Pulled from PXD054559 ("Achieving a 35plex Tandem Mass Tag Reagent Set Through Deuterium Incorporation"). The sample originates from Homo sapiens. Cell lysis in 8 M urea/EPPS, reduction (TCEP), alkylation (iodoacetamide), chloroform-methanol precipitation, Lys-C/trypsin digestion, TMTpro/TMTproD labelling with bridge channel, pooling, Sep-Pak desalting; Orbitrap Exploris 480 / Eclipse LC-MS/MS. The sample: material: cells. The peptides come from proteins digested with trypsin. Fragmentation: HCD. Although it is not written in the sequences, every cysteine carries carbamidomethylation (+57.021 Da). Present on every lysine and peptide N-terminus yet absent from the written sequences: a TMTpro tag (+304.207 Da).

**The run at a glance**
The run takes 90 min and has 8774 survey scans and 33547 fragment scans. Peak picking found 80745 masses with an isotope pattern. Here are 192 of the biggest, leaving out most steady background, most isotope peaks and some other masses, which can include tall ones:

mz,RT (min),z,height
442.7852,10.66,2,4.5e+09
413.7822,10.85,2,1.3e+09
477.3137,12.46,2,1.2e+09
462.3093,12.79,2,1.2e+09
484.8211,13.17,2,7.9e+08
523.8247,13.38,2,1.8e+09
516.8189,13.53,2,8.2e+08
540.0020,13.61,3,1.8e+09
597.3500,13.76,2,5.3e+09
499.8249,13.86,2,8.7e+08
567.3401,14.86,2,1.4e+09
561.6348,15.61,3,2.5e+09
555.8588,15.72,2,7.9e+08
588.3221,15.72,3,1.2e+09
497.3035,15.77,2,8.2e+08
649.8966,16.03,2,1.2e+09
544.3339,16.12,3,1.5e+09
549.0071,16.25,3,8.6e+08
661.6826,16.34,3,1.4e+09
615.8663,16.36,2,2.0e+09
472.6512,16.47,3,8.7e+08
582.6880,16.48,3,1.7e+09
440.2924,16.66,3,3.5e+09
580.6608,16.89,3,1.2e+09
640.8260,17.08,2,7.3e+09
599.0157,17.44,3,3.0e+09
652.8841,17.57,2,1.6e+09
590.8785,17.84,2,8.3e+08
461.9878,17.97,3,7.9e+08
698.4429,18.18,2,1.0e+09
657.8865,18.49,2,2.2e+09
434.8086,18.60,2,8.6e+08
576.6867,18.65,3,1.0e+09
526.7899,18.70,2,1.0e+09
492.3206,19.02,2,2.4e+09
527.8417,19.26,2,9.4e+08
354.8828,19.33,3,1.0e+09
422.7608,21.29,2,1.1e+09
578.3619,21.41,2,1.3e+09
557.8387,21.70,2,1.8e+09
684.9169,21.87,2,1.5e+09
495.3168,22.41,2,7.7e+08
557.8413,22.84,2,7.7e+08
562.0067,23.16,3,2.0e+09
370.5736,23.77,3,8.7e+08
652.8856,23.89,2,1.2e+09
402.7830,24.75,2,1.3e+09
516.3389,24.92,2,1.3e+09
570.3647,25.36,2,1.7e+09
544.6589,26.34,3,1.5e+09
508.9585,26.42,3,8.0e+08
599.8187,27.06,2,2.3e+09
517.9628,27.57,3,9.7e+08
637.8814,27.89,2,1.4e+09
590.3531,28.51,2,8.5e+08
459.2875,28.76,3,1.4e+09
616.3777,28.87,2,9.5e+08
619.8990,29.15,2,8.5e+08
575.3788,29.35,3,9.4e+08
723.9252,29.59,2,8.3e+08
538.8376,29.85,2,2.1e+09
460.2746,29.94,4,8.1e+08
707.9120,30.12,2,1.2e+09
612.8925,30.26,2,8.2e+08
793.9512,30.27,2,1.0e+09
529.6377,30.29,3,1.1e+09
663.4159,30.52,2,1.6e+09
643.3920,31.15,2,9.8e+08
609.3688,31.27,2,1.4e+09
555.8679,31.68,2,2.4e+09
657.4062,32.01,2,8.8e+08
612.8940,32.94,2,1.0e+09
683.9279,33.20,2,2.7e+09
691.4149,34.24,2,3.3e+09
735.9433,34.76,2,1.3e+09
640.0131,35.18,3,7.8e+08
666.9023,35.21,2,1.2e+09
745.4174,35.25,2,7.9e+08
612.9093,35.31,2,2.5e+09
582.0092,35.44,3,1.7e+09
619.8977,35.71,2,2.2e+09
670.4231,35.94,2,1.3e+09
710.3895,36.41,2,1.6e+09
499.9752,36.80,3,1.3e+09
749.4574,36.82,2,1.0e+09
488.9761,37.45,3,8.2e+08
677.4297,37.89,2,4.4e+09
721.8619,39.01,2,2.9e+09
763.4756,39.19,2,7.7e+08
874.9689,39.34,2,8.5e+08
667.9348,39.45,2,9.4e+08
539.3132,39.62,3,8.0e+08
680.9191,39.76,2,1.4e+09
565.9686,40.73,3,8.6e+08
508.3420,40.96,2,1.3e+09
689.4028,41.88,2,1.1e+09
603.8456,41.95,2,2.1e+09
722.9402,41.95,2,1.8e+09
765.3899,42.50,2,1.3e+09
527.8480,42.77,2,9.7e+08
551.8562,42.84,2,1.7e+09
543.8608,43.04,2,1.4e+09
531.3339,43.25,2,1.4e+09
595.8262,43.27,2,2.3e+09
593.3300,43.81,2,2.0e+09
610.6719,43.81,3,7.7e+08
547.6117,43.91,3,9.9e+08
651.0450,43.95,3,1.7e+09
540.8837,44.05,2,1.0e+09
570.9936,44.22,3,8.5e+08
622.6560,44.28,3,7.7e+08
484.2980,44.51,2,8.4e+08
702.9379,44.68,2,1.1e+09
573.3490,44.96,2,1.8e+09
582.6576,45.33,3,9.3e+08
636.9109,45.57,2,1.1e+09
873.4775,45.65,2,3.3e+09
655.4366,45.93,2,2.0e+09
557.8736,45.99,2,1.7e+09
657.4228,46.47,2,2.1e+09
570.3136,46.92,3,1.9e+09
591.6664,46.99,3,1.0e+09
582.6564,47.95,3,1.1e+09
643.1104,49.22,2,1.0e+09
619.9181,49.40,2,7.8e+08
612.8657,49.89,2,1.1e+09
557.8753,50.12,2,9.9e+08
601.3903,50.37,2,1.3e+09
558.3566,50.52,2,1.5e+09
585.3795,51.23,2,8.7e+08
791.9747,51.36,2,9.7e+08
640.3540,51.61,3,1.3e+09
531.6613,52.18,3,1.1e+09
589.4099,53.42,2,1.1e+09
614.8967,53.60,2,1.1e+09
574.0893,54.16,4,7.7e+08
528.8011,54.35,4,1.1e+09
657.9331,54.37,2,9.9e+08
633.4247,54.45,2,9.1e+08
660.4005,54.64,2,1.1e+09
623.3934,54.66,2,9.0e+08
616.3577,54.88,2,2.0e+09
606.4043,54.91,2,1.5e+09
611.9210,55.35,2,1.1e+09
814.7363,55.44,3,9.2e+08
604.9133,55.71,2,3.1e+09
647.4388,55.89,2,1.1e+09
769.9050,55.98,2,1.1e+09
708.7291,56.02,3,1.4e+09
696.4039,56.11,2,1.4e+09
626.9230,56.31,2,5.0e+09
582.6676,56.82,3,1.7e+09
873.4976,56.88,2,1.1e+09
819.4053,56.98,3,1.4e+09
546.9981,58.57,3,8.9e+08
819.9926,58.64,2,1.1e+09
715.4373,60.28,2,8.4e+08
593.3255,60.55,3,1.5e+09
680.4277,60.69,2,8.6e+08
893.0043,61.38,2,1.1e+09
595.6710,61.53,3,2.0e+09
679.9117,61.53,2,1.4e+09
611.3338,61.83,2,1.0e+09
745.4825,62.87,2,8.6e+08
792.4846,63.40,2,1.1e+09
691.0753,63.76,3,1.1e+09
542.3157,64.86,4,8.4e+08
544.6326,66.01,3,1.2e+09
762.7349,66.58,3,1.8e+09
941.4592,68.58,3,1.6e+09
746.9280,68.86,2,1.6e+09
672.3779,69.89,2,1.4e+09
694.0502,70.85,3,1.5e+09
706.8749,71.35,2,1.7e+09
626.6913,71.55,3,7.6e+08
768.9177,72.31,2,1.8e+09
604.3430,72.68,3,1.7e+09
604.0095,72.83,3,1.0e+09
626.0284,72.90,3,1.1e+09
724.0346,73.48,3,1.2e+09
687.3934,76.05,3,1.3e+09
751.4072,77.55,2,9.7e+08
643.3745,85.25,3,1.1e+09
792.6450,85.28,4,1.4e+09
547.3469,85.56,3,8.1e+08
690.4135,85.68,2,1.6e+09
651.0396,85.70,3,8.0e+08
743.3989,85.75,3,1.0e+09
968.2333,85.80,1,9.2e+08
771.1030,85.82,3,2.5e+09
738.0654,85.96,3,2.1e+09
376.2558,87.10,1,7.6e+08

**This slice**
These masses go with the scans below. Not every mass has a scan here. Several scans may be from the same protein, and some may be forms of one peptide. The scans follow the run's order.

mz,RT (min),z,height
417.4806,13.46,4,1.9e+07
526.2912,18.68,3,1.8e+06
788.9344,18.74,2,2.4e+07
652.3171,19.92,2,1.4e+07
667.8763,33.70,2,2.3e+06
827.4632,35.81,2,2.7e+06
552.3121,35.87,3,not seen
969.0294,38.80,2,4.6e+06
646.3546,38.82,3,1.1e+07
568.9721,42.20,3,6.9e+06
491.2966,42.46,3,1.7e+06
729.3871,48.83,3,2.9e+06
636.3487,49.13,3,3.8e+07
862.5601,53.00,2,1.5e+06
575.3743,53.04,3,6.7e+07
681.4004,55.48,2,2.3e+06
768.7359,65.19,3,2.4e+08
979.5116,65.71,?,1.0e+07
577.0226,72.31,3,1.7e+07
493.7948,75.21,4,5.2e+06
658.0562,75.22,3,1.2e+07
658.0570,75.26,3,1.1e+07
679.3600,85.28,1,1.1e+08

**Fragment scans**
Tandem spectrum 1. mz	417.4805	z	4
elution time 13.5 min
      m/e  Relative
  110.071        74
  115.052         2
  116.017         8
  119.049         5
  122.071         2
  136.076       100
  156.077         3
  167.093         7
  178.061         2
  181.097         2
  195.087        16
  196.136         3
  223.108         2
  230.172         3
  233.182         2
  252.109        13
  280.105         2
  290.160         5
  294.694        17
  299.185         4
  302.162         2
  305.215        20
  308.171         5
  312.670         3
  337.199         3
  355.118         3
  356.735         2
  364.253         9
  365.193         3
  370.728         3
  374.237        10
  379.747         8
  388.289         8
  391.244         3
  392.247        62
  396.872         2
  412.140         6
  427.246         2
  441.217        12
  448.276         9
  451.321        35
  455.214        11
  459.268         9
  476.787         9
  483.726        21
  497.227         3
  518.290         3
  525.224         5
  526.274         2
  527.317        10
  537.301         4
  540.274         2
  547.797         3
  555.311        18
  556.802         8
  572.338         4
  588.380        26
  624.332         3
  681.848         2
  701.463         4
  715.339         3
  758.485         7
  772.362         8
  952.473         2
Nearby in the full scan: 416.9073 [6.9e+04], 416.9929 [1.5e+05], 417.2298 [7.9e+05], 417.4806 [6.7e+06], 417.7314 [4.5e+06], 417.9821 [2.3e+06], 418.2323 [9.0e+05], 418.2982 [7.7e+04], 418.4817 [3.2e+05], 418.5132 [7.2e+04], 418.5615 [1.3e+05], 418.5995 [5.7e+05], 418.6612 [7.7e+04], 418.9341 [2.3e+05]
Possible sequences:
  SYCGHGIHK (almost certain)
Source protein: Methionine aminopeptidase 1 (METAP1, P53582)
Ions assigned: y1 451.32, y2 588.38, y2²⁺ 294.69, y3 701.46, y4 758.49, y4²⁺ 379.75, y5²⁺ 448.28, y5³⁺ 299.19, y6²⁺ 476.79, y7²⁺ 556.80, b1 392.25, b2 555.31, b3 715.34, b4 772.36, b5²⁺ 455.21, b6²⁺ 483.73, b2-H2O 537.30, a1 364.25, a2 527.32, int. GH-CO 167.09, int. GH 195.09, int. GHG 252.11, int. HGI 308.17, int. CGH 355.12, int. GHGI 365.19, int. CGHG 412.14, imm(H) 110.07, imm(Y) 136.08, tag ion 305.22

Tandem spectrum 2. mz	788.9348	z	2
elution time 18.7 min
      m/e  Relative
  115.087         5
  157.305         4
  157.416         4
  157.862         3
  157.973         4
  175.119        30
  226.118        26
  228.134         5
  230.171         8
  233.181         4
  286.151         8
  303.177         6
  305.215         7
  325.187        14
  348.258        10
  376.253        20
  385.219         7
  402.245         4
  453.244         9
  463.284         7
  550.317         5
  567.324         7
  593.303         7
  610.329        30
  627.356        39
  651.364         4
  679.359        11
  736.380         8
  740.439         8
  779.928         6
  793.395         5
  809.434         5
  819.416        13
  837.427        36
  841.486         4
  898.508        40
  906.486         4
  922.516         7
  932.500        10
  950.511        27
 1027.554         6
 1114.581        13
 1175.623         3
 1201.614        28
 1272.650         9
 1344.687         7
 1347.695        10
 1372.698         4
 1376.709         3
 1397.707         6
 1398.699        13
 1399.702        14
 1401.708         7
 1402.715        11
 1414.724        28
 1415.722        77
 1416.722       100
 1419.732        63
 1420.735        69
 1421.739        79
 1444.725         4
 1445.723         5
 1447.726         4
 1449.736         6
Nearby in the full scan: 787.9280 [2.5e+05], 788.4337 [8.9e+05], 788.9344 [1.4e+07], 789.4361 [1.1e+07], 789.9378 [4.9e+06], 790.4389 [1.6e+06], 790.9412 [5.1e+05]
Possible sequences:
  ASSEGTIPQVQR (almost certain)
Source protein: U3 small nucleolar RNA-associated protein 14 homolog A (UTP14A, Q9BVJ6)
Ions assigned: y1 175.12, y2 303.18, y3 402.25, y5 627.36, y6 740.44, y7 841.49, y8 898.51, y9 1027.55, y10 1114.58, y11 1201.61, b1 376.25, b2 463.28, b3 550.32, b4 679.36, b5 736.38, b6 837.43, b7 950.51, b9 1175.62, y2-NH3 286.15, y3-NH3 385.22, y5-NH3 610.33, b6-H2O 819.42, b7-H2O 932.50, a1 348.26, a4 651.36, a6 809.43, a7 922.52, prec-H2O²⁺ 779.93, int. PQV 325.19, int. PQVQ 453.24, tag ion 305.22

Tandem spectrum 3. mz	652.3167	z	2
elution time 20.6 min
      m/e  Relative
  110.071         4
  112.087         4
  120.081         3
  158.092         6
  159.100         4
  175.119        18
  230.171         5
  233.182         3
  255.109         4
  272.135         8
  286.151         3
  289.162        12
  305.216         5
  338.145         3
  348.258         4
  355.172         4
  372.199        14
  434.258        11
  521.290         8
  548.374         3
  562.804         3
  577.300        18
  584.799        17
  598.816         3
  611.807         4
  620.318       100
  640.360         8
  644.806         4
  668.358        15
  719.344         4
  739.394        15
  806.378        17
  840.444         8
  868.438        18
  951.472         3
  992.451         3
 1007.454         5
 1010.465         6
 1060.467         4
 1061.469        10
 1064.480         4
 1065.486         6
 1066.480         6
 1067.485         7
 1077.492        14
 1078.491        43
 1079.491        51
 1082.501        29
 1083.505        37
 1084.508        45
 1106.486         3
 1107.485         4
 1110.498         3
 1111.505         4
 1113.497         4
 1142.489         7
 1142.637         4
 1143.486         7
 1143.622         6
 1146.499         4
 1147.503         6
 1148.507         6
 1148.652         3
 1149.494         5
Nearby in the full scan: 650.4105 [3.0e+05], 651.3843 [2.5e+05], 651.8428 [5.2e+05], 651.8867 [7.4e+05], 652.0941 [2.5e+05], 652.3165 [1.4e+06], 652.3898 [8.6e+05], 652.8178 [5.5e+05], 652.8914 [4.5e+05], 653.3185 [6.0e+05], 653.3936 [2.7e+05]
Possible sequences:
  ESFAEM[Oxidation]NR (almost certain)
Source protein: Cytochrome c oxidase subunit 4 isoform 1, mitochondrial (COX4I1, P13073)
Ions assigned: y1 175.12, y2 289.16, b1 434.26, b2 521.29, b3 668.36, b4 739.39, b5 868.44, y1-NH3 158.09, y2-NH3 272.14, y3-CH4SO 372.20, y6-CH4SO 719.34, y7-CH4SO 806.38, b6-CH4SO 951.47, b7-H2O 1111.51, a3 640.36, a5 840.44, prec-CH4SO²⁺ 620.32, imm(R-NH3) 112.09, imm(F) 120.08, tag ion 305.22

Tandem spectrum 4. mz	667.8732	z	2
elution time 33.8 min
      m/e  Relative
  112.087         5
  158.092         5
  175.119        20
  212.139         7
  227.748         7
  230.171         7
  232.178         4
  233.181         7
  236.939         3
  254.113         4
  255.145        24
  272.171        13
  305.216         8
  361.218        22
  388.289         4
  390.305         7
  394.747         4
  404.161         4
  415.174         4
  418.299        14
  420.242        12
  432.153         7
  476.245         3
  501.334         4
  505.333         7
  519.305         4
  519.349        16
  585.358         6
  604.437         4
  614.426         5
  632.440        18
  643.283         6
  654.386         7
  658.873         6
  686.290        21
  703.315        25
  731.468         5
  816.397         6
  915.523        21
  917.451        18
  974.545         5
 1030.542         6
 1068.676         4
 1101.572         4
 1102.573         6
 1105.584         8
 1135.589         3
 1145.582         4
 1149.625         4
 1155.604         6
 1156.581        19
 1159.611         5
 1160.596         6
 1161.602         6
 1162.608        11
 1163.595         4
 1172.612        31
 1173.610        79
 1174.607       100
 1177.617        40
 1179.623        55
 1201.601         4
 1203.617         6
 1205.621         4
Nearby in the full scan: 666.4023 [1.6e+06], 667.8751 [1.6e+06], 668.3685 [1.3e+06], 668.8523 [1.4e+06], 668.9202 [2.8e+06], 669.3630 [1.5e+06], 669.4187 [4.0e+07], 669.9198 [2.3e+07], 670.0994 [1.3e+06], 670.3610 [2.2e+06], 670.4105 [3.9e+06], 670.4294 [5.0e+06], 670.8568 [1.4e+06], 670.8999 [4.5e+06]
Possible sequences:
  LTIPSSCPR (more likely than not)
Source protein: Mitogen-activated protein kinase kinase kinase 20 (MAP3K20, Q9NYL2), if the peptide is right
Ions assigned: y1 175.12, y2 272.17, y6 703.32, y7 816.40, y8 917.45, b1 418.30, b2 519.35, b3 632.44, y1-NH3 158.09, y2-NH3 255.15, y3-NH3 415.17, y6-NH3 686.29, b2-H2O 501.33, b3-H2O 614.43, a1 390.31, a3 604.44, prec-H2O²⁺ 658.87, int. PSSC 432.15, imm(R-NH3) 112.09, tag ion 305.22

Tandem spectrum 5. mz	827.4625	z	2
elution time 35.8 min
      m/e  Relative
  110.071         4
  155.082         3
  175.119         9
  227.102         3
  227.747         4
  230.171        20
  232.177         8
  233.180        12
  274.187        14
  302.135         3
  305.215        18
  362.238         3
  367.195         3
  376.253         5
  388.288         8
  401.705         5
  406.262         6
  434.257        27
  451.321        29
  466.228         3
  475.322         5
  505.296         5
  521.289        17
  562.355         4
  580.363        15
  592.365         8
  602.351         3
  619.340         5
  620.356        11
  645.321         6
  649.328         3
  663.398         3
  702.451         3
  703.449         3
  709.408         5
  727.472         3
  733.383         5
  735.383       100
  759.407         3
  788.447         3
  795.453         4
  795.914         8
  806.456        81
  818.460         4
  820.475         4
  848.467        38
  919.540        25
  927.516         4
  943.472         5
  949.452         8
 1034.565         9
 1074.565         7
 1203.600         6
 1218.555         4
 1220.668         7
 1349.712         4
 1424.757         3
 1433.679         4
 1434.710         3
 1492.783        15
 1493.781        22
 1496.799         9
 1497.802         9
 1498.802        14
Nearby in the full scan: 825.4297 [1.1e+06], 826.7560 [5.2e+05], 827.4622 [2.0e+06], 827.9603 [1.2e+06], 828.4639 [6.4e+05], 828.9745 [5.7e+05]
Possible sequences:
  ESVDLPEEK (almost certain)
Source protein: Protein ELYS (AHCTF1, Q8WYP5)
Ions assigned: y1 451.32, y2 580.36, y3 709.41, y4 806.46, y5 919.54, y6 1034.57, y8 1220.67, b1 434.26, b2 521.29, b3 620.36, b4 735.38, b5 848.47, b7 1074.57, b8 1203.60, y2-H2O 562.36, y4-H2O 788.45, b3-H2O 602.35, b6-H2O 927.52, a1 406.26, a3 592.37, a5 820.48, prec-H2O²⁺ 818.46, int. PE 227.10, int. SVD 302.14, tag ion 305.22

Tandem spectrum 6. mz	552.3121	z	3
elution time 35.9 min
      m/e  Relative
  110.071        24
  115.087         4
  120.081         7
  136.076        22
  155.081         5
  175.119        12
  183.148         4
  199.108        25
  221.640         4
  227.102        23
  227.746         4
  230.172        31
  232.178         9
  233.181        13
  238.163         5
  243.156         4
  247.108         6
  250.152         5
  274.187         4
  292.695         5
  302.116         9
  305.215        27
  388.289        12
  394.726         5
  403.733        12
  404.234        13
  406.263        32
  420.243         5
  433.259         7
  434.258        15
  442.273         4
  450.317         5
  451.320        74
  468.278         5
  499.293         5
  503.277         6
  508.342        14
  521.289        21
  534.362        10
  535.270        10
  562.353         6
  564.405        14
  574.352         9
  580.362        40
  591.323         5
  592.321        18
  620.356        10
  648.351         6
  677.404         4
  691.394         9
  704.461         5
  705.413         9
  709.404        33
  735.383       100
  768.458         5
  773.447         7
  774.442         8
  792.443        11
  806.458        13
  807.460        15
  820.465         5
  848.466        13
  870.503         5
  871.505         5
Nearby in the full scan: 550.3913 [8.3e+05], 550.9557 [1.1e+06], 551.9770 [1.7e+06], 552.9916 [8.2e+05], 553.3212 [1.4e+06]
Possible sequences:
  ESVDLPEEK picked at isotope +1 (almost certain)
Source protein: Protein ELYS (AHCTF1, Q8WYP5)
Ions assigned: y1 451.32, y2 580.36, y3 709.40, y4 806.46, y4²⁺ 403.73, b1 434.26, b2 521.29, b3 620.36, b4 735.38, b5 848.47, y2-H2O 562.35, y3-H2O 691.39, y4-H2O²⁺ 394.73, b2-H2O 503.28, a1 406.26, int. PE-CO 199.11, int. PE 227.10, tag ion 305.22, y4²⁺ isotope 404.23, y4 isotope 807.46

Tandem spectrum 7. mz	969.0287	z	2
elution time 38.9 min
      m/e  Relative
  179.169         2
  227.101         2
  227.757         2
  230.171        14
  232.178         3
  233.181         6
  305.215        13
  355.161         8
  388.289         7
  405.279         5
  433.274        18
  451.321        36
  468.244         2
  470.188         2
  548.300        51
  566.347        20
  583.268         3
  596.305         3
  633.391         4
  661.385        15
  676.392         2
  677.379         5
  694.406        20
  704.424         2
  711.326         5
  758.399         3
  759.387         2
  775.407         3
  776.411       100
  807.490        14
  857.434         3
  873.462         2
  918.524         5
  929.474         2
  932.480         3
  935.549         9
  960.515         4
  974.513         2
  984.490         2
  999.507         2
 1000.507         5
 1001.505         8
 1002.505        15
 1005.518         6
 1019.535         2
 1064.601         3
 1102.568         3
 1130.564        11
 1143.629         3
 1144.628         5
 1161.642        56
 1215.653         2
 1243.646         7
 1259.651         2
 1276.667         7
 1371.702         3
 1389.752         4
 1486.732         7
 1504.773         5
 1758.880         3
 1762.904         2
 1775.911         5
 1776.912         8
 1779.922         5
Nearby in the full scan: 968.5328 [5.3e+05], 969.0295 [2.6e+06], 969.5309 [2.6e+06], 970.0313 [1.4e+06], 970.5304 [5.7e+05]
Possible sequences:
  QDIDPEQLQDK (almost certain)
Source protein: Importin subunit beta-1 (KPNB1, Q14974)
Ions assigned: y1 451.32, y2 566.35, y3 694.41, y4 807.49, y5 935.55, y7 1161.64, y8 1276.67, y9 1389.75, y10 1504.77, b1 433.27, b2 548.30, b3 661.39, b4 776.41, b5 873.46, b6 1002.51, b7 1130.56, b8 1243.65, b9 1371.70, b10 1486.73, y3-H2O 676.39, y3-NH3 677.38, y5-NH3 918.52, y7-H2O 1143.63, y8-NH3 1259.65, b4-H2O 758.40, b4-NH3 759.39, b6-H2O 984.49, a1 405.28, a3 633.39, a6 974.51, a7 1102.57, a8 1215.65, prec-NH3²⁺ 960.52, int. PE 227.10, int. PEQ 355.16, int. PEQL 468.24, int. DPEQ 470.19, int. PEQLQ 596.31, int. PEQLQD 711.33, tag ion 305.22

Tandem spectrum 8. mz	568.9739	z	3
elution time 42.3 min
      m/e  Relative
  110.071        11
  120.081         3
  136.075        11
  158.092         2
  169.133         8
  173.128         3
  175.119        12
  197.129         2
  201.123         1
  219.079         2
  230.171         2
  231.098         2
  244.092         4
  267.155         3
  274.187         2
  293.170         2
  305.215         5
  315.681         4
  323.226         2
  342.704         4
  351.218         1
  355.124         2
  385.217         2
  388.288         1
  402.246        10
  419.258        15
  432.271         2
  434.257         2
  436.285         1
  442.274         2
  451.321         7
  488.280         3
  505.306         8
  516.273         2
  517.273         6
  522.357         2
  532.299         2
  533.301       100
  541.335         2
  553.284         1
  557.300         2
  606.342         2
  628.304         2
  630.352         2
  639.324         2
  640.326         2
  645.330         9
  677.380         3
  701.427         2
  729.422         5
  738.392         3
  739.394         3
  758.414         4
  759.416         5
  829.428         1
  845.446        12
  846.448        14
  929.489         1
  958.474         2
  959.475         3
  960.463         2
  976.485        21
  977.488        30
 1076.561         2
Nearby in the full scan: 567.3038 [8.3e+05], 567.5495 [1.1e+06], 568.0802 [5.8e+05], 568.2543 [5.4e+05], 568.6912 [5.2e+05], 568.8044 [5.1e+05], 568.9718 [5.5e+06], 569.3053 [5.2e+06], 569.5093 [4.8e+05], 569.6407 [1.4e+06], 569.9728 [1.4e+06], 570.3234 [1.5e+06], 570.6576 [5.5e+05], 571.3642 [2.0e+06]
Possible sequences:
  NNPVMSLQDQVR (almost certain)
Source protein: Heparan sulfate 2-O-sulfotransferase 1 (HS2ST1, Q7LGA3)
Ions assigned: y1 175.12, y2 274.19, y3 402.25, y4 517.27, y5 645.33, y6 758.41, y7 845.45, y8 976.49, b1 419.26, b2 533.30, b3 630.35, b4 729.42, y1-NH3 158.09, y3-NH3 385.22, y5-NH3 628.30, y8-H2O 958.47, b2-NH3 516.27, b6-H2O 929.49, a2 505.31, a4 701.43, int. PV-CO 169.13, int. SL-CO 173.13, int. PV 197.13, int. SL 201.12, int. MS 219.08, int. QD 244.09, tag ion 305.22

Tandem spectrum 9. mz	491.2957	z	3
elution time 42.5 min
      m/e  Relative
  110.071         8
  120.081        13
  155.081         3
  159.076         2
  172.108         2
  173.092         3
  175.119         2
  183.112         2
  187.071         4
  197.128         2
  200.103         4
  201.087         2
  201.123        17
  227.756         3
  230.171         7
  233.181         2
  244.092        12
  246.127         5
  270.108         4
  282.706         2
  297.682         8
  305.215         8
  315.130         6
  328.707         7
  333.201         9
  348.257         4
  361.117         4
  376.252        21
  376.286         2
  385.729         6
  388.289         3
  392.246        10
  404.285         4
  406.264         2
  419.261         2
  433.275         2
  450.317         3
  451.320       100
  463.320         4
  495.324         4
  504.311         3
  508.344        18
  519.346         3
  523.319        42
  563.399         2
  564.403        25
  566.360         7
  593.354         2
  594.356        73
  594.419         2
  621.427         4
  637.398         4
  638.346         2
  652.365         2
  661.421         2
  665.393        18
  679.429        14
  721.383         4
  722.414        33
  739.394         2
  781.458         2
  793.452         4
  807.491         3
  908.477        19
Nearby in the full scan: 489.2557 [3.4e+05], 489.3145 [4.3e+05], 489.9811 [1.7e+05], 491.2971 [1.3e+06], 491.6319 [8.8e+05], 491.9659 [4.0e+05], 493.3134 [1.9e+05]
Possible sequences:
  AFAAGADIK (almost certain)
Source protein: Enoyl-CoA hydratase, mitochondrial (ECHS1, P30084)
Ions assigned: y1 451.32, y2 564.40, y2²⁺ 282.71, y3 679.43, y5 807.49, b1 376.25, b2 523.32, b3 594.36, b4 665.39, b5 722.41, b6 793.45, b7 908.48, y3-H2O 661.42, a1 348.26, a2 495.32, a3 566.36, a4 637.40, int. AD-CO 159.08, int. AD 187.07, int. AAG 200.10, int. GAD 244.09, int. AGAD 315.13, imm(F) 120.08, tag ion 305.22

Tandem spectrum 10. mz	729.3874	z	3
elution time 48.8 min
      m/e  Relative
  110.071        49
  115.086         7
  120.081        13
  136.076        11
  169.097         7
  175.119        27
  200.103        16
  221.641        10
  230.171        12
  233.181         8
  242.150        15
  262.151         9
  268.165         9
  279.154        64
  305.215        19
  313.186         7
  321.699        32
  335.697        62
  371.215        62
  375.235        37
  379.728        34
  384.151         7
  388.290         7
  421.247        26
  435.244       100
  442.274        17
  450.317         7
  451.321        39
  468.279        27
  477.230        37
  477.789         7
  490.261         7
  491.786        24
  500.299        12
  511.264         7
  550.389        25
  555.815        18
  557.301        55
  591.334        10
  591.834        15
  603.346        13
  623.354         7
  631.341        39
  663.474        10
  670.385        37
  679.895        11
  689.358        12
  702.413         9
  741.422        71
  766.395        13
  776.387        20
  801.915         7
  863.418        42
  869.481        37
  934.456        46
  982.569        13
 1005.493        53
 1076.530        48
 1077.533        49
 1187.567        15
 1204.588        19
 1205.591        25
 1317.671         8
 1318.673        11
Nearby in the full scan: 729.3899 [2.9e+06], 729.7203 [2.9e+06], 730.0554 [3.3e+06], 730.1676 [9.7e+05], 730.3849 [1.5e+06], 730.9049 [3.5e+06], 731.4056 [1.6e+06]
Possible sequences:
  HDLAQLQAAASSAQDLSR (almost certain)
Source protein: Probable ATP-dependent RNA helicase DHX34 (DHX34, Q14147)
Ions assigned: y1 175.12, y2 262.15, y3 375.24, y4 490.26, y6 689.36, y7 776.39, y8 863.42, y9 934.46, y10 1005.49, y11 1076.53, y12 1204.59, y13 1317.67, b1 442.27, b1²⁺ 221.64, b2 557.30, b2²⁺ 279.15, b3 670.39, b3²⁺ 335.70, b4 741.42, b4²⁺ 371.22, b5 869.48, b5²⁺ 435.24, b6 982.57, b6²⁺ 491.79, b7²⁺ 555.82, b8²⁺ 591.33, y12-NH3 1187.57, int. AQ 200.10, int. QL 242.15, int. LAQ 313.19, imm(H) 110.07, tag ion 305.22, y11 isotope 1077.53, y12 isotope 1205.59, y13 isotope 1318.67

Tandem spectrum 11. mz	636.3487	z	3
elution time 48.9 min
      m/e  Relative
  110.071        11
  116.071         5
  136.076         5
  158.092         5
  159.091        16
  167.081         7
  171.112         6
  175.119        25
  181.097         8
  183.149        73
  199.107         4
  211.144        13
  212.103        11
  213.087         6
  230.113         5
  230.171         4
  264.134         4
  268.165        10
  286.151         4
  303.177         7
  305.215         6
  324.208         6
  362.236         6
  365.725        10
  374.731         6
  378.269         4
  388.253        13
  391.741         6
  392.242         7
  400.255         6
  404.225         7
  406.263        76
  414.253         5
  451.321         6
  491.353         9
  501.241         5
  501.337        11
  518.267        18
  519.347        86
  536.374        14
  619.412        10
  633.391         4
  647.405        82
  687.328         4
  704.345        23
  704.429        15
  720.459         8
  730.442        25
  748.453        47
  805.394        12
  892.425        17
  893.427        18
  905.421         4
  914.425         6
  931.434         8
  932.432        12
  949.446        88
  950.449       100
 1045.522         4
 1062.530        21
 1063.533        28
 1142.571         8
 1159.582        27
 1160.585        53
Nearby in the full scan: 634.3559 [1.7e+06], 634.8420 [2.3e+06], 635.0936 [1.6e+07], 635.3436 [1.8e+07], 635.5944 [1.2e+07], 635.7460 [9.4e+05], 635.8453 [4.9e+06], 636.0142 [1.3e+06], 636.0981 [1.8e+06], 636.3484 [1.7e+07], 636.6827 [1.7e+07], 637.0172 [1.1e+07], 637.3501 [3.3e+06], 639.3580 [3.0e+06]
Possible sequences:
  TIQTPIGSTWNTQR (almost certain)
Source protein: U3 small nucleolar RNA-associated protein 14 homolog A (UTP14A, Q9BVJ6) (or a close relative)
Ions assigned: y1 175.12, y2 303.18, y3 404.23, y4 518.27, y5 704.35, y6 805.39, y7 892.43, y8 949.45, y9 1062.53, y10 1159.58, b1 406.26, b2 519.35, b3 647.41, b4 748.45, y1-NH3 158.09, y2-NH3 286.15, y4-NH3 501.24, y8-H2O 931.43, b2-H2O 501.34, b4-H2O 730.44, a1 378.27, a2 491.35, a3 619.41, a4 720.46, int. IG 171.11, int. TP-H2O 181.10, int. PI-CO 183.15, int. TP 199.11, int. PI 211.14, int. QT-H2O 212.10, int. QT 230.11, int. PIG 268.17, imm(W) 159.09, tag ion 305.22, y7 isotope 893.43, y8 isotope 950.45

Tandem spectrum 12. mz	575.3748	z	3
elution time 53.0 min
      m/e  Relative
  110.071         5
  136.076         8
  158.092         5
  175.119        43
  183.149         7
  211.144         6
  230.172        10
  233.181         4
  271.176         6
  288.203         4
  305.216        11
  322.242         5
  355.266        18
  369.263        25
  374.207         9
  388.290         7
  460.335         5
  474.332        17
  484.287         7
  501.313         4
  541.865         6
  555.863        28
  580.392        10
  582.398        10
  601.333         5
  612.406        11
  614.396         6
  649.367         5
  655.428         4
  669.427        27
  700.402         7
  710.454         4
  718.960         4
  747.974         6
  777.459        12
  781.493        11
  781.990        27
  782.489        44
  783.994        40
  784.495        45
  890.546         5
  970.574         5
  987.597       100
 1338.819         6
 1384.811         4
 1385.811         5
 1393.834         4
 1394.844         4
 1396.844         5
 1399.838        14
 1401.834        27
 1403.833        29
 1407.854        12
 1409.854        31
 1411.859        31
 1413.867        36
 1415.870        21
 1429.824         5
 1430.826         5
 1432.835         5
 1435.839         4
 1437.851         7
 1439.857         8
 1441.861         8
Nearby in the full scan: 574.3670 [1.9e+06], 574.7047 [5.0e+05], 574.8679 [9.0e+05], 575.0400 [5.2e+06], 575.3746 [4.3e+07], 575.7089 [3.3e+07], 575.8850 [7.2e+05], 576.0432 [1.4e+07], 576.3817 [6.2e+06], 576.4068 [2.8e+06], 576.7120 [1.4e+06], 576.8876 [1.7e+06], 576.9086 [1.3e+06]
Possible sequences:
  KPIYINVIR (almost certain)
Source protein: Heparan sulfate 2-O-sulfotransferase 1 (HS2ST1, Q7LGA3)
Ions assigned: y1 175.12, y2 288.20, y4 501.31, y5 614.40, y6 777.46, y7 890.55, y8 987.60, b1²⁺ 369.26, b3²⁺ 474.33, b4²⁺ 555.86, b5²⁺ 612.41, b6²⁺ 669.43, b7²⁺ 718.96, y1-NH3 158.09, y2-NH3 271.18, y4-NH3 484.29, y8-NH3 970.57, b7-NH3²⁺ 710.45, int. PIY 374.21, int. PIYIN 601.33, int. PIYINV 700.40, imm(Y) 136.08, tag ion 305.22

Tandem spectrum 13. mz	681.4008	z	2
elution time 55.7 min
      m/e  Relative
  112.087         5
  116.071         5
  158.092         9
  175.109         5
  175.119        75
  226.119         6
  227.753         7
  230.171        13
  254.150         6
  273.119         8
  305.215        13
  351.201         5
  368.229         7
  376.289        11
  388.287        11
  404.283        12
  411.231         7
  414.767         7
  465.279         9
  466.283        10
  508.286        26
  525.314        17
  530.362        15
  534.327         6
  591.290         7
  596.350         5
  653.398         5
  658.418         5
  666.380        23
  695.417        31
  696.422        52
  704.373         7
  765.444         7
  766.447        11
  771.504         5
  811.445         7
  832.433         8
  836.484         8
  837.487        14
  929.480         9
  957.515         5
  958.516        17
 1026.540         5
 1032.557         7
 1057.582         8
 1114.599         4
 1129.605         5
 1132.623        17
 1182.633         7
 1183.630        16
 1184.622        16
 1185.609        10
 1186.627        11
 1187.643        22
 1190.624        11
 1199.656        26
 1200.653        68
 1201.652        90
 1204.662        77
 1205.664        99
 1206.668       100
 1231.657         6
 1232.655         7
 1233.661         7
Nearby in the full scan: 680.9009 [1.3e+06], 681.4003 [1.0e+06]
Possible sequences:
  VFDVAPPGVR picked at isotope +1 (almost certain)
Source protein: Probable ATP-dependent RNA helicase DHX34 (DHX34, Q14147)
Ions assigned: y1 175.12, y5 525.31, y6 596.35, y7 695.42, y9 957.52, b1 404.28, b3 666.38, b4 765.44, b5 836.48, y1-NH3 158.09, y4-NH3 411.23, y5-NH3 508.29, a1 376.29, int. PGV 254.15, int. PPGV 351.20, imm(R-NH3) 112.09, tag ion 305.22, y7 isotope 696.42, b4 isotope 766.45, b5 isotope 837.49, y9 isotope 958.52

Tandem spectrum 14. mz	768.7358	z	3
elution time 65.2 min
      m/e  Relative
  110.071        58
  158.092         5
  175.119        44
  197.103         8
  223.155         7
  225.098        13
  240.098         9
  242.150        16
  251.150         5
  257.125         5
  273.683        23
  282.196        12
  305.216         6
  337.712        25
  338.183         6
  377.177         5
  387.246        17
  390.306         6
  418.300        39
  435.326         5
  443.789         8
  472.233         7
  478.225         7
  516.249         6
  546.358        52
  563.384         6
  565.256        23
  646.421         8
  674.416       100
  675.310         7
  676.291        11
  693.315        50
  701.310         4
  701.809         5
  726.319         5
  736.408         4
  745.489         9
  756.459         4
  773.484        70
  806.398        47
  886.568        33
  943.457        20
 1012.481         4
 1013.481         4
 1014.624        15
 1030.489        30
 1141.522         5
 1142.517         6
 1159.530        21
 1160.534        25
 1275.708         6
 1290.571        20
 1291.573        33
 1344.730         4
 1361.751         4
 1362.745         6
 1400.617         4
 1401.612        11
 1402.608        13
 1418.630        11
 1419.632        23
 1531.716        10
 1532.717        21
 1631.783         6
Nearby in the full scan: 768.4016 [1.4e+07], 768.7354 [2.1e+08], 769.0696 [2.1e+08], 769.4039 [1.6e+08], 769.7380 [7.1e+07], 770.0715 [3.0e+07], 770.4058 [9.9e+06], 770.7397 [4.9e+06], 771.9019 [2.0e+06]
Possible sequences:
  LQQVLQMESHIQSTSDR (almost certain)
Source protein: Importin subunit beta-1 (KPNB1, Q14974)
Ions assigned: y1 175.12, y3 377.18, y4 478.23, y5 565.26, y6 693.32, y7 806.40, y8 943.46, y8²⁺ 472.23, y9 1030.49, y10 1159.53, y11 1290.57, y12 1418.63, y13 1531.72, b1 418.30, b2 546.36, b3 674.42, b4 773.48, b5 886.57, b6 1014.62, b9 1361.75, y1-NH3 158.09, y6-H2O 675.31, y6-NH3 676.29, y9-H2O 1012.48, y10-H2O 1141.52, y12-H2O 1400.62, y12-NH3 1401.61, y12-NH3²⁺ 701.31, b4-NH3 756.46, a1 390.31, a3 646.42, a4 745.49, int. SH-CO 197.10, int. HI-CO 223.16, int. SH 225.10, int. LQ 242.15, int. HI 251.15, int. QQ 257.13, int. SHI 338.18, imm(H) 110.07, tag ion 305.22, y12-NH3²⁺ isotope 701.81, y9-H2O isotope 1013.48, y10-H2O isotope 1142.52, y10 isotope 1160.53, b9 isotope 1362.75, y12-NH3 isotope 1402.61

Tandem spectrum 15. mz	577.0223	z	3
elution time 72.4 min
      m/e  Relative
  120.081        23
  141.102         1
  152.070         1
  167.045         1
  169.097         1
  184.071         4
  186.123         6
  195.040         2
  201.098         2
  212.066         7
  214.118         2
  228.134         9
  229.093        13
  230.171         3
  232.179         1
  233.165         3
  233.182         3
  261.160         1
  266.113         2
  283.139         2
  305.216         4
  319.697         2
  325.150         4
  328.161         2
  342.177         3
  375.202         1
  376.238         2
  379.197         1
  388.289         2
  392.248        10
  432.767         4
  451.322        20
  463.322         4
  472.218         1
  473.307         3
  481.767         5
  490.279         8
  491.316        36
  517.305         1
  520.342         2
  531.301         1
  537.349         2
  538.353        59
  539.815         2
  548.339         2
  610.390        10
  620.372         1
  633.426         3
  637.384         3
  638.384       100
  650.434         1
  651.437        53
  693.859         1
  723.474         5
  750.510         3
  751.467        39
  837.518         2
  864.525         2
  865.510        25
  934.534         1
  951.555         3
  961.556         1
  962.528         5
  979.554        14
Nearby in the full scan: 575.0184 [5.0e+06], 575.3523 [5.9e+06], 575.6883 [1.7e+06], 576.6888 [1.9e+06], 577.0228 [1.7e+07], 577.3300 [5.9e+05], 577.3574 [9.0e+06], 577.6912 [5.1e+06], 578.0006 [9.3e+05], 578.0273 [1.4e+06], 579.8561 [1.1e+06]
Possible sequences:
  SVFINNVLSK (almost certain)
Source protein: Protein ELYS (AHCTF1, Q8WYP5)
Ions assigned: y1 451.32, y2 538.35, y3 651.44, y4 750.51, b1 392.25, b2 491.32, b3 638.38, b4 751.47, b5 865.51, b6 979.55, y2-H2O 520.34, y3-H2O 633.43, b2-H2O 473.31, b3-H2O 620.37, b6-NH3 962.53, a2 463.32, a3 610.39, a4 723.47, a5 837.52, a6 951.56, int. NV-CO 186.12, int. NN-CO 201.10, int. NV 214.12, int. IN 228.13, int. NN 229.09, int. FI-CO 233.17, int. FI 261.16, int. NNV 328.16, int. INN 342.18, int. FIN 375.20, imm(F) 120.08, tag ion 305.22

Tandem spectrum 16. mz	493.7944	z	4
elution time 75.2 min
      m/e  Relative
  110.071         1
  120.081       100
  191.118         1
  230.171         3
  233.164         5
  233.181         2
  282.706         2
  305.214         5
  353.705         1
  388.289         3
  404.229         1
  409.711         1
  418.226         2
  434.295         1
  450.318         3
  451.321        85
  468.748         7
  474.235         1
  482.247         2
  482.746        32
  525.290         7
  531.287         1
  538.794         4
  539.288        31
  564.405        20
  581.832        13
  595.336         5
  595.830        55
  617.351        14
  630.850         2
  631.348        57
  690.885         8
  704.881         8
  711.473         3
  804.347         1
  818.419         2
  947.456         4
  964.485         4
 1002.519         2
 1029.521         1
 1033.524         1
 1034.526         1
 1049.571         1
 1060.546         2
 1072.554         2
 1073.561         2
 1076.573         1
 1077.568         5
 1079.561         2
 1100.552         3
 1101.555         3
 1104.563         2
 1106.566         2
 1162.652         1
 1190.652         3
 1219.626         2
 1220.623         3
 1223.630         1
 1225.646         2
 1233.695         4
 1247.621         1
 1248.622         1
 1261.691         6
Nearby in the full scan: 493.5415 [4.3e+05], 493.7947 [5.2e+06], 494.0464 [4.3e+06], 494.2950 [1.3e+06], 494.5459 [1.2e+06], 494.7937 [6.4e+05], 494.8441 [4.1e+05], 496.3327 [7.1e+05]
Possible sequences:
  MNREEILAFIK (almost certain)
Source protein: Geranylgeranyl transferase type-2 subunit beta (RABGGTB, P53611)
Ions assigned: y1 451.32, y2 564.41, y2²⁺ 282.71, y3 711.47, b3²⁺ 353.71, b4²⁺ 418.23, b5 964.49, b5²⁺ 482.75, b6 1077.57, b6²⁺ 539.29, b7 1190.65, b7²⁺ 595.83, b8 1261.69, b8²⁺ 631.35, b9²⁺ 704.88, y1-NH3 434.30, b4-NH3 818.42, b4-NH3²⁺ 409.71, b5-NH3 947.46, b5-NH3²⁺ 474.24, b6-NH3 1060.55, a6 1049.57, a7 1162.65, a8 1233.70, imm(F) 120.08, tag ion 305.21

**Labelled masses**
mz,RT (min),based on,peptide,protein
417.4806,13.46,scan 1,SYCGHGIHK,METAP1
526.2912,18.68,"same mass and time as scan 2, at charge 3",ASSEGTIPQVQR,UTP14A
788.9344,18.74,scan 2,ASSEGTIPQVQR,UTP14A
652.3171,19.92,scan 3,ESFAEM[Oxidation]NR,COX4I1
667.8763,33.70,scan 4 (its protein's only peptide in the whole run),LTIPSSCPR (uncertain),"MAP3K20, if the peptide is right (rests on one peptide)"
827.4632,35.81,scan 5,ESVDLPEEK,AHCTF1
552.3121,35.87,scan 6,ESVDLPEEK picked at isotope +1,AHCTF1
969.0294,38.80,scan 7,QDIDPEQLQDK,KPNB1
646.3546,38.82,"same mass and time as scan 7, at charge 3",QDIDPEQLQDK,KPNB1
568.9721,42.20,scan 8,NNPVMSLQDQVR,HS2ST1
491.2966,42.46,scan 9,AFAAGADIK,ECHS1
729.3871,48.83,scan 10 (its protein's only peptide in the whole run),HDLAQLQAAASSAQDLSR,DHX34 (rests on one peptide)
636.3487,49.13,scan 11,TIQTPIGSTWNTQR,UTP14A (or a close relative)
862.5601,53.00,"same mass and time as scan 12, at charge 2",KPIYINVIR,HS2ST1
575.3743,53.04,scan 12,KPIYINVIR,HS2ST1
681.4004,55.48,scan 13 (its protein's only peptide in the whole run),VFDVAPPGVR picked at isotope +1,DHX34 (rests on one peptide)
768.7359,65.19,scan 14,LQQVLQMESHIQSTSDR,KPNB1
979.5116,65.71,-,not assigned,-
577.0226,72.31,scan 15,SVFINNVLSK,AHCTF1
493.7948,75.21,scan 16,MNREEILAFIK,RABGGTB
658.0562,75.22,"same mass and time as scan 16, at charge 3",MNREEILAFIK,RABGGTB
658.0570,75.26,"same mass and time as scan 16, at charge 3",MNREEILAFIK,RABGGTB
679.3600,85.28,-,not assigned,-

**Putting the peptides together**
- Scans 2 and 11: 2 peptides of U3 small nucleolar RNA-associated protein 14 homolog A (UTP14A, Q9BVJ6). These scans cover residues 478-489 and 698-711 of its 771 residues. 1 of the peptides could also come from a close relative.
- Scans 5, 6 and 15: 2 peptides of Protein ELYS (AHCTF1, Q8WYP5). These scans cover residues 1052-1061 and 1499-1507 of its 2266 residues.
- Scans 7 and 14: 2 peptides of Importin subunit beta-1 (KPNB1, Q14974). These scans cover residues 159-169 and 558-574 of its 876 residues.
- Scans 8 and 12: 2 peptides of Heparan sulfate 2-O-sulfotransferase 1 (HS2ST1, Q7LGA3). These scans cover residues 112-123 and 156-164 of its 356 residues.
- Scans 10 and 13: 2 peptides of Probable ATP-dependent RNA helicase DHX34 (DHX34, Q14147). These scans cover residues 425-434 and 777-794 of its 1143 residues.